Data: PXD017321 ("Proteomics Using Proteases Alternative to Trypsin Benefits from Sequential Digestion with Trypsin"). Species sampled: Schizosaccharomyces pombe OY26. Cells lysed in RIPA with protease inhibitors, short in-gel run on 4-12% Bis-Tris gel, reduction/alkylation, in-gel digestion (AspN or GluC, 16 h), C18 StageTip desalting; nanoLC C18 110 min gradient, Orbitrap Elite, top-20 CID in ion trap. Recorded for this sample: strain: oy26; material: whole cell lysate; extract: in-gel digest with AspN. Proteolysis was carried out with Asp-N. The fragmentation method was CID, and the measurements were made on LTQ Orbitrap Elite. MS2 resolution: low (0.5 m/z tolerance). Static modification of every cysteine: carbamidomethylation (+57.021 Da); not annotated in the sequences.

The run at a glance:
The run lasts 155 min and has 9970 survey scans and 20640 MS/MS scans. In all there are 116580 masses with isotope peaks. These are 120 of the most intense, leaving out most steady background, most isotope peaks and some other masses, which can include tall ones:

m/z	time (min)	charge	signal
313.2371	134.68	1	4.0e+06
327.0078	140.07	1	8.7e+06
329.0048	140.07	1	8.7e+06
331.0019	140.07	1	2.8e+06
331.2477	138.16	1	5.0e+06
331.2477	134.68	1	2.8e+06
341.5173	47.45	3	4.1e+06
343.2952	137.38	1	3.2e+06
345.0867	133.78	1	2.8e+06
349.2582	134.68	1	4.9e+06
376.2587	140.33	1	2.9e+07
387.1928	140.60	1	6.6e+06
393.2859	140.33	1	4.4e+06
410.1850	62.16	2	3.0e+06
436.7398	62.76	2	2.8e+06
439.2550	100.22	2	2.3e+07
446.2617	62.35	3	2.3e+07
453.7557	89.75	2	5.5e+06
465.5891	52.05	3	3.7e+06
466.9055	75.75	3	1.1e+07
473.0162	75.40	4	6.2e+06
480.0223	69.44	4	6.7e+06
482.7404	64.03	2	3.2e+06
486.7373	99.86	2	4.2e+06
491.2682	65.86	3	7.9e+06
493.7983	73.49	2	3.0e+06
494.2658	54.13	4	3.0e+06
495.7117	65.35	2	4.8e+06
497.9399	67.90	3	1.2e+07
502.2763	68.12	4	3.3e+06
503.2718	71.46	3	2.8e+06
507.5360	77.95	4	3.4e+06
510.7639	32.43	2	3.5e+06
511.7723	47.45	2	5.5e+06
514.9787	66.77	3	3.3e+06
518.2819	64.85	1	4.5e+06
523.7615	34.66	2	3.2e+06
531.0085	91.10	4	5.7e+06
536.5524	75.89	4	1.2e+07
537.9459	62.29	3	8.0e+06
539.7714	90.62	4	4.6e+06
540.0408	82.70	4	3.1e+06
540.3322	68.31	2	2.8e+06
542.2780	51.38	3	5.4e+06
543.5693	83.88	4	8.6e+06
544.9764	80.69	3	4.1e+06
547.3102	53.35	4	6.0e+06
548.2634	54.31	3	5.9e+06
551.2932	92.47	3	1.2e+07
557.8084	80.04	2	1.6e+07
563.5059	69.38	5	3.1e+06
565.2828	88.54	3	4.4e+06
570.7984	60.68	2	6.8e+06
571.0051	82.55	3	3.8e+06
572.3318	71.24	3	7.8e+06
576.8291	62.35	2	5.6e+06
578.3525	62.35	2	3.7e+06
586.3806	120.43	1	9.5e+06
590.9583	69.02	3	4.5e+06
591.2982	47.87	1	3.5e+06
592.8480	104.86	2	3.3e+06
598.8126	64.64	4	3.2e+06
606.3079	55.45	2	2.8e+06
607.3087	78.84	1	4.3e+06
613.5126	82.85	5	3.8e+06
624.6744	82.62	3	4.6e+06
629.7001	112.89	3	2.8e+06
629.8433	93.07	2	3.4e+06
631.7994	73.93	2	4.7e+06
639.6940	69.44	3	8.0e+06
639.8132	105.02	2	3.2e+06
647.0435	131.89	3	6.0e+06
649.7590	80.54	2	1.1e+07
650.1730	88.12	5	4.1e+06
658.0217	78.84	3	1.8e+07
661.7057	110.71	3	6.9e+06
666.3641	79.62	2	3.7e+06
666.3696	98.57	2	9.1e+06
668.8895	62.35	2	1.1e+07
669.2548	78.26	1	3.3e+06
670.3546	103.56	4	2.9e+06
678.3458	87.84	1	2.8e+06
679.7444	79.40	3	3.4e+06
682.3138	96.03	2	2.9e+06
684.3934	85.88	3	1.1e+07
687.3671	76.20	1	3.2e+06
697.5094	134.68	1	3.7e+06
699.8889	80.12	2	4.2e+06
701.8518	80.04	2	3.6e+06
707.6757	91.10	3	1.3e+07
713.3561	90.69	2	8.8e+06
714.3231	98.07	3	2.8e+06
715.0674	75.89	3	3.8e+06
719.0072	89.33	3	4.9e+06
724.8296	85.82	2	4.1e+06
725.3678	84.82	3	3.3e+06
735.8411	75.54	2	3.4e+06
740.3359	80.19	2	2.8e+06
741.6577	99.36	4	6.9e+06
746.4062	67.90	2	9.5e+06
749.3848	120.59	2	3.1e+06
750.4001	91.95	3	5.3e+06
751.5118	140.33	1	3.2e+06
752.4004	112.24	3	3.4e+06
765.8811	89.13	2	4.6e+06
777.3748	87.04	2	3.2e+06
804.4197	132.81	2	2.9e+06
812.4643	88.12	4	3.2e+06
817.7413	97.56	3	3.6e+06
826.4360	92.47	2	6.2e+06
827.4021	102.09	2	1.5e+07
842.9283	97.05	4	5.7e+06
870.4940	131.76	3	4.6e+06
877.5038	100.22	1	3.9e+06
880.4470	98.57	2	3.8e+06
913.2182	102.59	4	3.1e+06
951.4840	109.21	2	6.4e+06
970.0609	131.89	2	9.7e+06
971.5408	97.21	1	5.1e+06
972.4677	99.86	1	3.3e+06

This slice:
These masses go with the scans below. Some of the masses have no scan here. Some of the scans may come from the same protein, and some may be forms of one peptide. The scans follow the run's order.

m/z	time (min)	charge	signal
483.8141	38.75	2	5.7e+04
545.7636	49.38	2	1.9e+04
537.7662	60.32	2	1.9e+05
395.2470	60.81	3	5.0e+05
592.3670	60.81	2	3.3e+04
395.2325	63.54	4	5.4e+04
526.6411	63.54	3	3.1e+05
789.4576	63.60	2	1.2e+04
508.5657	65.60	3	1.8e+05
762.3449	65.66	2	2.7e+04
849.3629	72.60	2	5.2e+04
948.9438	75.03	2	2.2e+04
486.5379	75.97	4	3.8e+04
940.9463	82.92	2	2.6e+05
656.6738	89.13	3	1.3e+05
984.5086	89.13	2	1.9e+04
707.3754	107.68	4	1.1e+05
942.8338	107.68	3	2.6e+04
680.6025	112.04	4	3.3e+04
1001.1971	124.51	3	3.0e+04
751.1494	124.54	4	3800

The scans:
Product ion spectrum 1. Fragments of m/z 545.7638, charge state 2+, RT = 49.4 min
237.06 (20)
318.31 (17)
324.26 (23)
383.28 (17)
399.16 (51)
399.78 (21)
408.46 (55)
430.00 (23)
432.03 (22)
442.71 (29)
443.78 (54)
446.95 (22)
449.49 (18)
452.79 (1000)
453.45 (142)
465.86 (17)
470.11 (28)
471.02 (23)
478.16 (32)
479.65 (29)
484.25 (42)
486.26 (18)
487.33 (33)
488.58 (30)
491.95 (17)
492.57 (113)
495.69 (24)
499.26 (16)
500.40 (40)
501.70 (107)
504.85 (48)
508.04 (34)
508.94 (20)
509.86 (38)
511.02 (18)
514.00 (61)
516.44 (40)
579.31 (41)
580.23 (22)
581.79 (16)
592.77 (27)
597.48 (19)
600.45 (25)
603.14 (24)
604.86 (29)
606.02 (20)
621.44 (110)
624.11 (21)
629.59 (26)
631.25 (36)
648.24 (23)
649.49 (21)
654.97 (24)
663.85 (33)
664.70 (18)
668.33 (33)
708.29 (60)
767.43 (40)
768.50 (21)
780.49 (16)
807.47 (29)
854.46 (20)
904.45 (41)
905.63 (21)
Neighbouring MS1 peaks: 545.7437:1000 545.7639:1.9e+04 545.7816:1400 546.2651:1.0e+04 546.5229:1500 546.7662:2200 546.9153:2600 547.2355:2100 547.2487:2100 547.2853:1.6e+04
First choice: DAPVERVSM[Oxidation]A
Certainty: 0.99
From: Pyruvate dehydrogenase E1 component subunit beta, mitochondrial (pdb1, Q09171)
Matched peaks:
mz,ion
237.06,y2
324.26,y3
452.79,y8++
484.25,a5
501.70,b9++
579.31,y5
668.33,b6
708.29,y6
767.43,b7
768.50,b7 isotope
807.47,y7
854.46,b8
904.45,y8
905.63,y8 isotope

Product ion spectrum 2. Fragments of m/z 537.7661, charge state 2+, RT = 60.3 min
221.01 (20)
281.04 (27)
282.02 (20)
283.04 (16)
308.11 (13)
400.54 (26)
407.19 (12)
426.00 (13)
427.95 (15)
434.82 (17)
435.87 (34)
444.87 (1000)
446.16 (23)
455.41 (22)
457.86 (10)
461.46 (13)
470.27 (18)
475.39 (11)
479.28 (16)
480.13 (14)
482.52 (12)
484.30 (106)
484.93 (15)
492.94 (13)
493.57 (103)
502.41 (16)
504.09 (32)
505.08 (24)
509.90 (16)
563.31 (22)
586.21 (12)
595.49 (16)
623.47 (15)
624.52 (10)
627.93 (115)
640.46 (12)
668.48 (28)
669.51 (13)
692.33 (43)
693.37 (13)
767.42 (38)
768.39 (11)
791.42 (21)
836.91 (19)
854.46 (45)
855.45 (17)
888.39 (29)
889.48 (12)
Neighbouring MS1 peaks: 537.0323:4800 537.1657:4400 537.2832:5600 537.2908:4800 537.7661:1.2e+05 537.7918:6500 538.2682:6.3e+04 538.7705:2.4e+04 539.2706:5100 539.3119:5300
Relative to scan 1, the neutral mass is about 16.00 Da lighter. The peaks in common include scan 1's b6, b7 and b8. Shifted by that mass, divided by the ion's charge: scan 1's b9++ to 493.57, y5 to 563.31, y6 to 692.33, y7 to 791.42, y8 to 888.39.
First choice: DAPVERVSMA
Certainty: 0.99
From: Pyruvate dehydrogenase E1 component subunit beta, mitochondrial (pdb1, Q09171)
Matched peaks:
mz,ion
435.87,y8-H2O++
444.87,y8++
484.30,a5 or b9-H2O++
493.57,b9++
563.31,y5
668.48,b6
669.51,b6 isotope
692.33,y6
693.37,y6 isotope
767.42,b7
768.39,b7 isotope
791.42,y7
854.46,b8
855.45,b8 isotope
888.39,y8
889.48,y8 isotope

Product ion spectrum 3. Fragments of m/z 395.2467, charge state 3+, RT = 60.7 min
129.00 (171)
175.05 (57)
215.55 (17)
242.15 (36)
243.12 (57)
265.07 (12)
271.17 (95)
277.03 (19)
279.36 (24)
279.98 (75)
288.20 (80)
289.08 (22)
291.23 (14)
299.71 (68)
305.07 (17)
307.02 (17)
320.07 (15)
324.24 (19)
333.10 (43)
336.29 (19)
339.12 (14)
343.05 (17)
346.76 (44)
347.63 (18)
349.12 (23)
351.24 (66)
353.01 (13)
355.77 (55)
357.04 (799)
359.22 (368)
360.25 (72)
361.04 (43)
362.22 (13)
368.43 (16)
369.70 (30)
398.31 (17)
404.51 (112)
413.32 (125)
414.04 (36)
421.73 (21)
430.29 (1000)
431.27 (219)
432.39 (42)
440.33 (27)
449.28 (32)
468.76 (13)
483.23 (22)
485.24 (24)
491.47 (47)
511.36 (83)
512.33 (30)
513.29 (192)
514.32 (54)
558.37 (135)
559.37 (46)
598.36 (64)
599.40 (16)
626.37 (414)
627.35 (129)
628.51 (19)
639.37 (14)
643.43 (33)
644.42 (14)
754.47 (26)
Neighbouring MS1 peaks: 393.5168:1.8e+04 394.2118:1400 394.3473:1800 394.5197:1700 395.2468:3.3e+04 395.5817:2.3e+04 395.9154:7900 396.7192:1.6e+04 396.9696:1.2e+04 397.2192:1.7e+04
First choice: DARGLLKAAIR
Certainty: 0.99
From: Pyruvate dehydrogenase E1 component subunit beta, mitochondrial (pdb1, Q09171)
Matched peaks:
mz,ion
175.05,y1
271.17,y2-NH3 or y5-NH3++
288.20,y2
357.04,y10+++
359.22,y3
360.25,y3 isotope
404.51,b8-H2O++
413.32,b8++ or y4-NH3
430.29,y4
431.27,y4 isotope
513.29,b5
514.32,b5 isotope
558.37,y5
559.37,y5 isotope
626.37,b6
627.35,b6 isotope
754.47,b7

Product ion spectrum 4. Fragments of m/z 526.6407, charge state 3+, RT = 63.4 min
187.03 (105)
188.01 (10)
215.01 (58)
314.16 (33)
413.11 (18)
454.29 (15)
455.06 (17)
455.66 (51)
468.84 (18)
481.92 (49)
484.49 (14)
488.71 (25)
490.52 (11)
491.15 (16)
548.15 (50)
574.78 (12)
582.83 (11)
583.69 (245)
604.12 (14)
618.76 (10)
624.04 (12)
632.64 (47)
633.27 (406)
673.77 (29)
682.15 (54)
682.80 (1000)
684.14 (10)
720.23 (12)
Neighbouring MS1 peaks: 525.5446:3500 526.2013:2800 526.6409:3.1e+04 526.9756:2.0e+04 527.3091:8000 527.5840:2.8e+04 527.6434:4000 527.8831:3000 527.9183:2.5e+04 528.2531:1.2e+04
First choice: DVVVAAAKKCLYIK
Certainty: 0.90
From: Pyruvate dehydrogenase E1 component subunit beta, mitochondrial (pdb1, Q09171)
Matched peaks:
mz,ion
187.03,a2
215.01,b2
314.16,b3
548.15,y9++
583.69,y10++
633.27,y11++
682.80,y12++

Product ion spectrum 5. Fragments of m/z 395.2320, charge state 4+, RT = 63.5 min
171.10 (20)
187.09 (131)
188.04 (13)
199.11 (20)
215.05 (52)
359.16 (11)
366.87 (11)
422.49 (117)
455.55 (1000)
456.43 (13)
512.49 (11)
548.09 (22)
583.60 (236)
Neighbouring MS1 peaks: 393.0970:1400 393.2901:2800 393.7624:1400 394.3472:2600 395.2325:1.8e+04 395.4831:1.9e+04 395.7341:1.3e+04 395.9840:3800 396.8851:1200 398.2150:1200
The same neutral mass as scan 4, in a different charge state and at about the same time. Recurring here: that scan's b2, y9++ and y10++.
First choice: DVVVAAAKKCLYIK
Certainty: 0.90
From: Pyruvate dehydrogenase E1 component subunit beta, mitochondrial (pdb1, Q09171)
Matched peaks:
mz,ion
187.09,a2
215.05,b2
422.49,y11+++
455.55,y12+++
548.09,y9++
583.60,y10++

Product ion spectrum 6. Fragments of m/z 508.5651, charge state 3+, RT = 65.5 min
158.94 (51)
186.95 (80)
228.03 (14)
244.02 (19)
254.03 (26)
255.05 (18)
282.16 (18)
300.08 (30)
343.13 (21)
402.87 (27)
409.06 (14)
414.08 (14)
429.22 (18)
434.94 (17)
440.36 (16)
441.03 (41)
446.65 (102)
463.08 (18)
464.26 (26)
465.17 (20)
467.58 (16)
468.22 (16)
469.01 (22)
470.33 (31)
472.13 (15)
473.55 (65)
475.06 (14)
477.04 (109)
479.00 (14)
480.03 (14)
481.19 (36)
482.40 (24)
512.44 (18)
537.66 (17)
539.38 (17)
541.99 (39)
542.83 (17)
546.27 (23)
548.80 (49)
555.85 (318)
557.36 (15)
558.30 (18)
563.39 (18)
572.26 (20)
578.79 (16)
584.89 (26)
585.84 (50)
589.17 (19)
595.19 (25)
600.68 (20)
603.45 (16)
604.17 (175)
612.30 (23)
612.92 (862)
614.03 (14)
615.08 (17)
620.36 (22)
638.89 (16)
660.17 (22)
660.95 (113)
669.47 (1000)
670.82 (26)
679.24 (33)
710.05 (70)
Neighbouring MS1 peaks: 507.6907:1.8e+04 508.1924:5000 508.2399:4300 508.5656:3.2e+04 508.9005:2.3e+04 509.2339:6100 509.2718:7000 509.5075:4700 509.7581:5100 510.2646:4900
First choice: DALNSAMEEEMKR
Certainty: 0.99
From: Pyruvate dehydrogenase E1 component subunit beta, mitochondrial (pdb1, Q09171)
Matched peaks:
mz,ion
186.95,b2
300.08,b3
446.65,y11+++
477.04,y7++
481.19,b9++
555.85,y9++
572.26,b6
604.17,y10-H2O++ or y10-NH3++
612.92,y10++
669.47,y11++

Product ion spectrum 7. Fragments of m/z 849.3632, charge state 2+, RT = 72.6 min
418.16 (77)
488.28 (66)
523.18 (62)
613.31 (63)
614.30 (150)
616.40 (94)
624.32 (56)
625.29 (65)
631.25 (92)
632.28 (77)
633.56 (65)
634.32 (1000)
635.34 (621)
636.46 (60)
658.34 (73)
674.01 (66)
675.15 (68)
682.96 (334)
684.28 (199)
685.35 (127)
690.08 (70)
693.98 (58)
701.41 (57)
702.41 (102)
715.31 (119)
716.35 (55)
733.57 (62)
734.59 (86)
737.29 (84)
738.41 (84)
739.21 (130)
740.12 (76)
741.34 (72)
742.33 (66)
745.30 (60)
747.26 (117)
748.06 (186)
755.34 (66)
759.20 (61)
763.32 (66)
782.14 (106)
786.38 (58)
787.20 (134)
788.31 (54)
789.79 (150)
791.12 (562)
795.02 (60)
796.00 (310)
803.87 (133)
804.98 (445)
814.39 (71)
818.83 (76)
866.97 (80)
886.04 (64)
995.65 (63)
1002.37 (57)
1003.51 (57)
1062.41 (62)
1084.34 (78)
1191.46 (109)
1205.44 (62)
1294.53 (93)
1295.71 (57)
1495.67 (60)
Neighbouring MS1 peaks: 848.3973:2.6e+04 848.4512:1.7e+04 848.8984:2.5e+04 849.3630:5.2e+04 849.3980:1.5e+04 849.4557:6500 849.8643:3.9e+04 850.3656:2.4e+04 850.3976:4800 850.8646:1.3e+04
First choice: DCKPLTMSEESCGIA
Certainty: 0.99
From: Glycerol-3-phosphate dehydrogenase [NAD(+)] 2 (gpd2, Q09845)
Matched peaks:
mz,ion
614.30,b5
715.31,b6
716.35,b6 isotope
747.26,y7-H2O
796.00,b14-H2O++
804.98,b14++
1062.41,b9
1084.34,y10
1191.46,b10
1294.53,y12
1295.71,y12 isotope
1495.67,b13

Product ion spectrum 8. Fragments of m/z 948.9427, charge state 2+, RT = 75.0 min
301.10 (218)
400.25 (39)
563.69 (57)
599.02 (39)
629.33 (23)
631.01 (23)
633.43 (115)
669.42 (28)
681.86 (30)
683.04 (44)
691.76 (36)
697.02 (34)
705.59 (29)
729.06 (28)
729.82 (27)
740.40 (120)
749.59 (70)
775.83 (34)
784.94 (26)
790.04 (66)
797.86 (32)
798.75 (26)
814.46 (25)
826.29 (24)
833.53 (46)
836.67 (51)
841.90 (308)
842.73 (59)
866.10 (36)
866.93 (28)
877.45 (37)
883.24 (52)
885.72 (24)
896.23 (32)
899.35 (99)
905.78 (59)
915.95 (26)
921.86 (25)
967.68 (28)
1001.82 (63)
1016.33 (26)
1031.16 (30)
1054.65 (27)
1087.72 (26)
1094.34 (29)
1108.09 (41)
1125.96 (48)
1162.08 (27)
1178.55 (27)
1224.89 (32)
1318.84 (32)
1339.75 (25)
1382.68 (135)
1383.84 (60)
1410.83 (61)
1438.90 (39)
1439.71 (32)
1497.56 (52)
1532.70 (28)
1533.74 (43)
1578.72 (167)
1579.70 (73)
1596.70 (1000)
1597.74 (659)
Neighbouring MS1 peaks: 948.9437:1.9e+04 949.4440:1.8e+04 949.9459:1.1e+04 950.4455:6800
First choice: DVPM[Oxidation]PYSHPVEAASVPNA
Certainty: 0.90
From: Pyruvate dehydrogenase E1 component subunit beta, mitochondrial (pdb1, Q09171)
Matched peaks:
mz,ion
301.10,y3
400.25,y4
629.33,y7
740.40,y8-H2O or b14-H2O++
841.90,y16++
1178.55,y12
1339.75,b12
1382.68,a13
1497.56,b14
1578.72,b15-H2O
1579.70,b15-H2O isotope
1596.70,b15
1597.74,b15 isotope

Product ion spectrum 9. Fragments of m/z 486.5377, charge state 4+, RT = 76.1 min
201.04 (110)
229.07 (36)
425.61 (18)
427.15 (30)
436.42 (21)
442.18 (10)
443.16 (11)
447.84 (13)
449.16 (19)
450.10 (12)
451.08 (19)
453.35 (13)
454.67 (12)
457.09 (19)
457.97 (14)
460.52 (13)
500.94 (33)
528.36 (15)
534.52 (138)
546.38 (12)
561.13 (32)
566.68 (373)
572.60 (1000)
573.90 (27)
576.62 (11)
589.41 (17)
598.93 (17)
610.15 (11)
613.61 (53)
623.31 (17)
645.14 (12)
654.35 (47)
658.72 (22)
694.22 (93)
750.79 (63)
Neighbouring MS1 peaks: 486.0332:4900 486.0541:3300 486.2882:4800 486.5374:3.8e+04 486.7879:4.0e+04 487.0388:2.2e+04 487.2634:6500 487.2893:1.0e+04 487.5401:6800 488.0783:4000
First choice: DINTIAASVKKTNRIVTV
Certainty: 0.90
From: Pyruvate dehydrogenase E1 component subunit beta, mitochondrial (pdb1, Q09171)
Matched peaks:
mz,ion
201.04,a2 or y2-H2O
229.07,b2
427.15,b4-NH3
500.94,y14+++
534.52,y15+++
572.60,y16+++
658.72,y12++
694.22,y13++
750.79,y14++

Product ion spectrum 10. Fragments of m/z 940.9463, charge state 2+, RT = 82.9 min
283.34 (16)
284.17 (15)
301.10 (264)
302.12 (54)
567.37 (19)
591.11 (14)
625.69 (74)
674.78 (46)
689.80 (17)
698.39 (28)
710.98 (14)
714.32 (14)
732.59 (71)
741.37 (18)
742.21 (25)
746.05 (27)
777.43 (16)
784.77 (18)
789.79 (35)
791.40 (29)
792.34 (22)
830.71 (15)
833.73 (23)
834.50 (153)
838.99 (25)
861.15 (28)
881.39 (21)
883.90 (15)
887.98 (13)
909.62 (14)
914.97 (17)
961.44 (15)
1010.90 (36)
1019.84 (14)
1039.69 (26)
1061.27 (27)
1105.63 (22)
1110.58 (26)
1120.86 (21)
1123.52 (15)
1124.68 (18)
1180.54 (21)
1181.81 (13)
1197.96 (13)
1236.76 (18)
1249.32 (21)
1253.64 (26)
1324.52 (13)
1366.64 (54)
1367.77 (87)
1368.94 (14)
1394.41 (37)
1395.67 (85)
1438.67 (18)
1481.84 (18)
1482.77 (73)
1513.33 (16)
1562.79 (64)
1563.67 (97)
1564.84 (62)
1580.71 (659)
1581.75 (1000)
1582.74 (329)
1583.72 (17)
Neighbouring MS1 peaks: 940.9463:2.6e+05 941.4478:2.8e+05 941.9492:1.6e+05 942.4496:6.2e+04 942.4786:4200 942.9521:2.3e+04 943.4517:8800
First choice: DVPMPYSHPVEAASVPNA
Certainty: 0.90
From: Pyruvate dehydrogenase E1 component subunit beta, mitochondrial (pdb1, Q09171)
Matched peaks:
mz,ion
301.10,y3
1105.63,b10-H2O
1123.52,b10
1366.64,a13
1394.41,b13
1562.79,b15-H2O
1563.67,b15-NH3
1564.84,b15-NH3 isotope
1580.71,b15

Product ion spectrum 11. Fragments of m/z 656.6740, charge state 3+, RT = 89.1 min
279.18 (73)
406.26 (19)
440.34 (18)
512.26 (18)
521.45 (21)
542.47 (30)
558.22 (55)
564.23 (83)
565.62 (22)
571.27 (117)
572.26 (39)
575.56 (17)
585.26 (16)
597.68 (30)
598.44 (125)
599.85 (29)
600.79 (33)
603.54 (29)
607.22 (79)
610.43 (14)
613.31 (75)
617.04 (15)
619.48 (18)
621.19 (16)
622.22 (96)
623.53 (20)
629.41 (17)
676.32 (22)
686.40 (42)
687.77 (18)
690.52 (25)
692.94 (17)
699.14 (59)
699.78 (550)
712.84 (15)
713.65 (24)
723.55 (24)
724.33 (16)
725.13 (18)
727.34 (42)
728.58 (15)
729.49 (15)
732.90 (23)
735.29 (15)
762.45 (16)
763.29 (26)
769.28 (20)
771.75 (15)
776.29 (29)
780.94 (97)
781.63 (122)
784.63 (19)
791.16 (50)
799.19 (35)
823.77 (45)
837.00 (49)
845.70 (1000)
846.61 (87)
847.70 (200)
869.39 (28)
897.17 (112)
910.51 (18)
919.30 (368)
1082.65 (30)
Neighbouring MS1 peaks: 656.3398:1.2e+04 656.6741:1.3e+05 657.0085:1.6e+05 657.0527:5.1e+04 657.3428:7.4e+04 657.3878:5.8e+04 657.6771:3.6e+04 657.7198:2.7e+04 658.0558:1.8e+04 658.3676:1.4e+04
First choice: DGQKLQGAATAKEVYEFL
Certainty: 0.99
From: Glycerol-3-phosphate dehydrogenase [NAD(+)] 2 (gpd2, Q09845)
Matched peaks:
mz,ion
279.18,y2
521.45,b11++
542.47,b5
564.23,b16+++
571.27,y4
572.26,y4 isotope
699.78,b14++
727.34,b7
780.94,b15++
845.70,b16++
869.39,b9
919.30,b17++

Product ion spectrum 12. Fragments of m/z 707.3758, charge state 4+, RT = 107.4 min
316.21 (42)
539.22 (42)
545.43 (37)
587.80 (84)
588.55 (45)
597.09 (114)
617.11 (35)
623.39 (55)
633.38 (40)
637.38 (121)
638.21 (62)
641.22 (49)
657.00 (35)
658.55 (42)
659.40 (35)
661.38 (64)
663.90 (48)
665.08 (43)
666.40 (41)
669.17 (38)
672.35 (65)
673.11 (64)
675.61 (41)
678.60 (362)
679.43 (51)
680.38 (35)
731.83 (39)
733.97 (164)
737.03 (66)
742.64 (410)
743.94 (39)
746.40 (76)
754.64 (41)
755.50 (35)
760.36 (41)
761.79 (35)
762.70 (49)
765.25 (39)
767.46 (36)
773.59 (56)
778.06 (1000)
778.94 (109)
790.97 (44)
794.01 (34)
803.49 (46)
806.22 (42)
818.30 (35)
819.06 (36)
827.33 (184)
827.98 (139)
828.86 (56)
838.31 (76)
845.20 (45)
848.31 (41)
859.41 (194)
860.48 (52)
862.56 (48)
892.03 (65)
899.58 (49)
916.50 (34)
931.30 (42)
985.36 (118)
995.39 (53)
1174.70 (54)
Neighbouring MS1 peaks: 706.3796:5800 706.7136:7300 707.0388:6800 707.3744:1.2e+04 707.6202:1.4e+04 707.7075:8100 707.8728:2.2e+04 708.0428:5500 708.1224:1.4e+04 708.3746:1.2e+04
First choice: DDRVFLIGEEVAQYNGAYKISRGLL
Certainty: 0.99
From: Pyruvate dehydrogenase E1 component subunit beta, mitochondrial (pdb1, Q09171)
Matched peaks:
mz,ion
545.43,y5
587.80,b10++
633.38,b5
637.38,b11++
658.55,y6
737.03,b13++
746.40,b6
827.33,y15++
859.41,b7
860.48,b7 isotope
916.50,b8

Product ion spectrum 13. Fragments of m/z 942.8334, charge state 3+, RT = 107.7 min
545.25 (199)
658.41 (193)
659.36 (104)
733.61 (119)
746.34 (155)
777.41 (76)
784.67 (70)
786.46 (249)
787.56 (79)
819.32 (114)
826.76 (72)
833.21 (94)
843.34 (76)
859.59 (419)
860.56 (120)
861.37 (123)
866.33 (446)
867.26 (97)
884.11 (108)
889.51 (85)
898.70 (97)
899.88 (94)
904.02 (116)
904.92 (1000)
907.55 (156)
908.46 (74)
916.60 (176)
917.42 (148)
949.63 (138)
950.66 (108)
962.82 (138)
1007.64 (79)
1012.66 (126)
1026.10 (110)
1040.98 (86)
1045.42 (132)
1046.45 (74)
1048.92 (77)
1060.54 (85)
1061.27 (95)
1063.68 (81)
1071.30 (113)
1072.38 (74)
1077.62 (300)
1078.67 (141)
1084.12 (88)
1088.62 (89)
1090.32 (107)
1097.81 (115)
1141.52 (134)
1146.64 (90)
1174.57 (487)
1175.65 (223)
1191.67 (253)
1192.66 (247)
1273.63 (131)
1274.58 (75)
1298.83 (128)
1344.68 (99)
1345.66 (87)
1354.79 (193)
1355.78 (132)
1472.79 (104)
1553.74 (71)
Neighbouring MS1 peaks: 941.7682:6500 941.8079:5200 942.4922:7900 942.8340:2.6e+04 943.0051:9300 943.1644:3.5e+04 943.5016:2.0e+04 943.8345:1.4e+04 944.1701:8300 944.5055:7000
The same neutral mass as scan 12, at another charge and at about the same time. Shared peaks include that scan's b6, b7, b8, y5 and y6.
First choice: DDRVFLIGEEVAQYNGAYKISRGLL
Certainty: 0.99
From: Pyruvate dehydrogenase E1 component subunit beta, mitochondrial (pdb1, Q09171)
Matched peaks:
mz,ion
545.25,y5
658.41,y6
659.36,y6 isotope
746.34,b6
777.41,y14++
786.46,y7
787.56,y7 isotope
826.76,y15++
859.59,b7
860.56,b7 isotope
866.33,y23+++ or b15-H2O++
904.02,b16++
904.92,y24+++
916.60,b8
949.63,y8
950.66,y8 isotope
1040.98,y19++
1045.42,b9
1046.45,b9 isotope
1077.62,y10
1078.67,y10 isotope
1088.62,y20-H2O++
1097.81,y20++
1141.52,b20++
1174.57,b10
1175.65,b10 isotope
1191.67,y11
1273.63,b11
1274.58,b11 isotope
1298.83,y23++
1344.68,b12
1345.66,b12 isotope
1354.79,y12
1355.78,y12 isotope
1472.79,b13
1553.74,y14

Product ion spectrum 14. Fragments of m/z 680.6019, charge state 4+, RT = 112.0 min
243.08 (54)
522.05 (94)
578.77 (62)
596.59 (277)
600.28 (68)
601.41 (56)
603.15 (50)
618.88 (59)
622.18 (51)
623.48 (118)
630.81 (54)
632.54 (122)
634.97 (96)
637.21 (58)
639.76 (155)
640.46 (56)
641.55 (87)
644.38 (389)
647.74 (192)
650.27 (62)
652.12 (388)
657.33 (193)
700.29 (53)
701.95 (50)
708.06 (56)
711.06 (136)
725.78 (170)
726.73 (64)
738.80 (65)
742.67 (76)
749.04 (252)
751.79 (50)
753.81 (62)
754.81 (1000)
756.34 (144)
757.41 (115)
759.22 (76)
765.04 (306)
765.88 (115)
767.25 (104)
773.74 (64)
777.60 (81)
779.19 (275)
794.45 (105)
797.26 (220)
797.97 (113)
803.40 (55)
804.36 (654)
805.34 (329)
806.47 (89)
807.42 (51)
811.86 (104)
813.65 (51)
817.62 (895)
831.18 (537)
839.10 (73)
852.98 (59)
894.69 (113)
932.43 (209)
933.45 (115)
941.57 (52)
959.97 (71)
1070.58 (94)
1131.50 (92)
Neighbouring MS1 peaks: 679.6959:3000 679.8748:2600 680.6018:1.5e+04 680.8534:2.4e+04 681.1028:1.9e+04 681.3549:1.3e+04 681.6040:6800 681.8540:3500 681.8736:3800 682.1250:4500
First choice: DNTKSAVMRIGLLEMQKFGRMFF
Certainty: 0.99
From: Glycerol-3-phosphate dehydrogenase [NAD(+)] 2 (gpd2, Q09845)
Matched peaks:
mz,ion
596.59,y9++ or b16+++
634.97,b12-H2O++
657.33,y5
700.29,b13++
754.81,y19+++
756.34,b14-NH3++ or b14-H2O++
765.04,b14++
797.26,y20+++ or b21-H2O+++
804.36,y6
805.34,y6 isotope
894.69,b16++
932.43,y7
933.45,y7 isotope
1131.50,y19++

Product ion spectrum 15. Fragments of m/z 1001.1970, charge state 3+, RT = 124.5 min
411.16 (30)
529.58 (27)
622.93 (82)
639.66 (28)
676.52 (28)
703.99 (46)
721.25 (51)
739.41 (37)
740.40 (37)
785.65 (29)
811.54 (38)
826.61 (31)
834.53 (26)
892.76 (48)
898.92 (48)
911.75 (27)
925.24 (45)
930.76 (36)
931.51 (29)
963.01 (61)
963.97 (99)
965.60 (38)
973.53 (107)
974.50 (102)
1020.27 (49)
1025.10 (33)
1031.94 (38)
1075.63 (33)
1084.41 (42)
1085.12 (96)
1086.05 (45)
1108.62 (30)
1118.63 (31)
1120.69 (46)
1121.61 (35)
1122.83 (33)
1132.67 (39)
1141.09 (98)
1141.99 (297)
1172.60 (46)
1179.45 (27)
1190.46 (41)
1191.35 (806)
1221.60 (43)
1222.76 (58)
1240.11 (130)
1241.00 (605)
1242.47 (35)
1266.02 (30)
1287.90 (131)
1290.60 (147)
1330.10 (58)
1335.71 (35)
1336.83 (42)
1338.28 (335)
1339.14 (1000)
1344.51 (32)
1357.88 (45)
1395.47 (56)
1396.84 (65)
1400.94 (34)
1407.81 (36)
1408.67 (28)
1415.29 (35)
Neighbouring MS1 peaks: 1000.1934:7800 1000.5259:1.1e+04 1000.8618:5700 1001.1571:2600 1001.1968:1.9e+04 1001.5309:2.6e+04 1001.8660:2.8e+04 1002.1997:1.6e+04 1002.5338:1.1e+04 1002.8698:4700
First choice: DPNPVVVLENEILYGKTFPISKEALSE
Certainty: 0.99
From: Pyruvate dehydrogenase E1 component subunit beta, mitochondrial (pdb1, Q09171)
Matched peaks:
mz,ion
676.52,y6
703.99,y13++
785.65,y14++
834.53,b8
973.53,y9
1020.27,y18++
1120.69,y10
1121.61,y10 isotope
1141.09,y20++
1221.60,y11
1240.11,y22++
1338.28,y24++
1395.47,y25++

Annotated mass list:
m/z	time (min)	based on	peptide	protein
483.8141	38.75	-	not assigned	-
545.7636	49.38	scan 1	DAPVERVSM[Oxidation]A	pdb1
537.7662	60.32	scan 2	DAPVERVSMA	pdb1
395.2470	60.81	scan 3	DARGLLKAAIR	pdb1
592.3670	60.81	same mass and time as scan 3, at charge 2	DARGLLKAAIR	pdb1
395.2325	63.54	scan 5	DVVVAAAKKCLYIK	pdb1
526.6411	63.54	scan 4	DVVVAAAKKCLYIK	pdb1
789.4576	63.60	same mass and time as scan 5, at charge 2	DVVVAAAKKCLYIK	pdb1
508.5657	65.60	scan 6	DALNSAMEEEMKR	pdb1
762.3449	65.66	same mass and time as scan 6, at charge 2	DALNSAMEEEMKR	pdb1
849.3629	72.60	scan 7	DCKPLTMSEESCGIA	gpd2
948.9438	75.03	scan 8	DVPM[Oxidation]PYSHPVEAASVPNA	pdb1
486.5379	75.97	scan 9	DINTIAASVKKTNRIVTV	pdb1
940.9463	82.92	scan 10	DVPMPYSHPVEAASVPNA	pdb1
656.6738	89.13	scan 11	DGQKLQGAATAKEVYEFL	gpd2
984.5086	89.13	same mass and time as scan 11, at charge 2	DGQKLQGAATAKEVYEFL	gpd2
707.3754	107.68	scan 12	DDRVFLIGEEVAQYNGAYKISRGLL	pdb1
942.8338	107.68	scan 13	DDRVFLIGEEVAQYNGAYKISRGLL	pdb1
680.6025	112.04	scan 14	DNTKSAVMRIGLLEMQKFGRMFF	gpd2
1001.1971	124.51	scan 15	DPNPVVVLENEILYGKTFPISKEALSE	pdb1
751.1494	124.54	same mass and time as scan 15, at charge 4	DPNPVVVLENEILYGKTFPISKEALSE	pdb1

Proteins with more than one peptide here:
- Scans 1, 2, 3, 4, 5, 6, 8, 9, 10, 12, 13 and 15: 8 peptides of Pyruvate dehydrogenase E1 component subunit beta, mitochondrial (pdb1, Q09171). These scans cover residues 42-79, 187-224, 281-298 and 325-366 of its 366 residues.
- Scans 7, 11 and 14: 3 peptides of Glycerol-3-phosphate dehydrogenase [NAD(+)] 2 (gpd2, Q09845). These scans cover residues 253-290 and 324-341 of its 373 residues.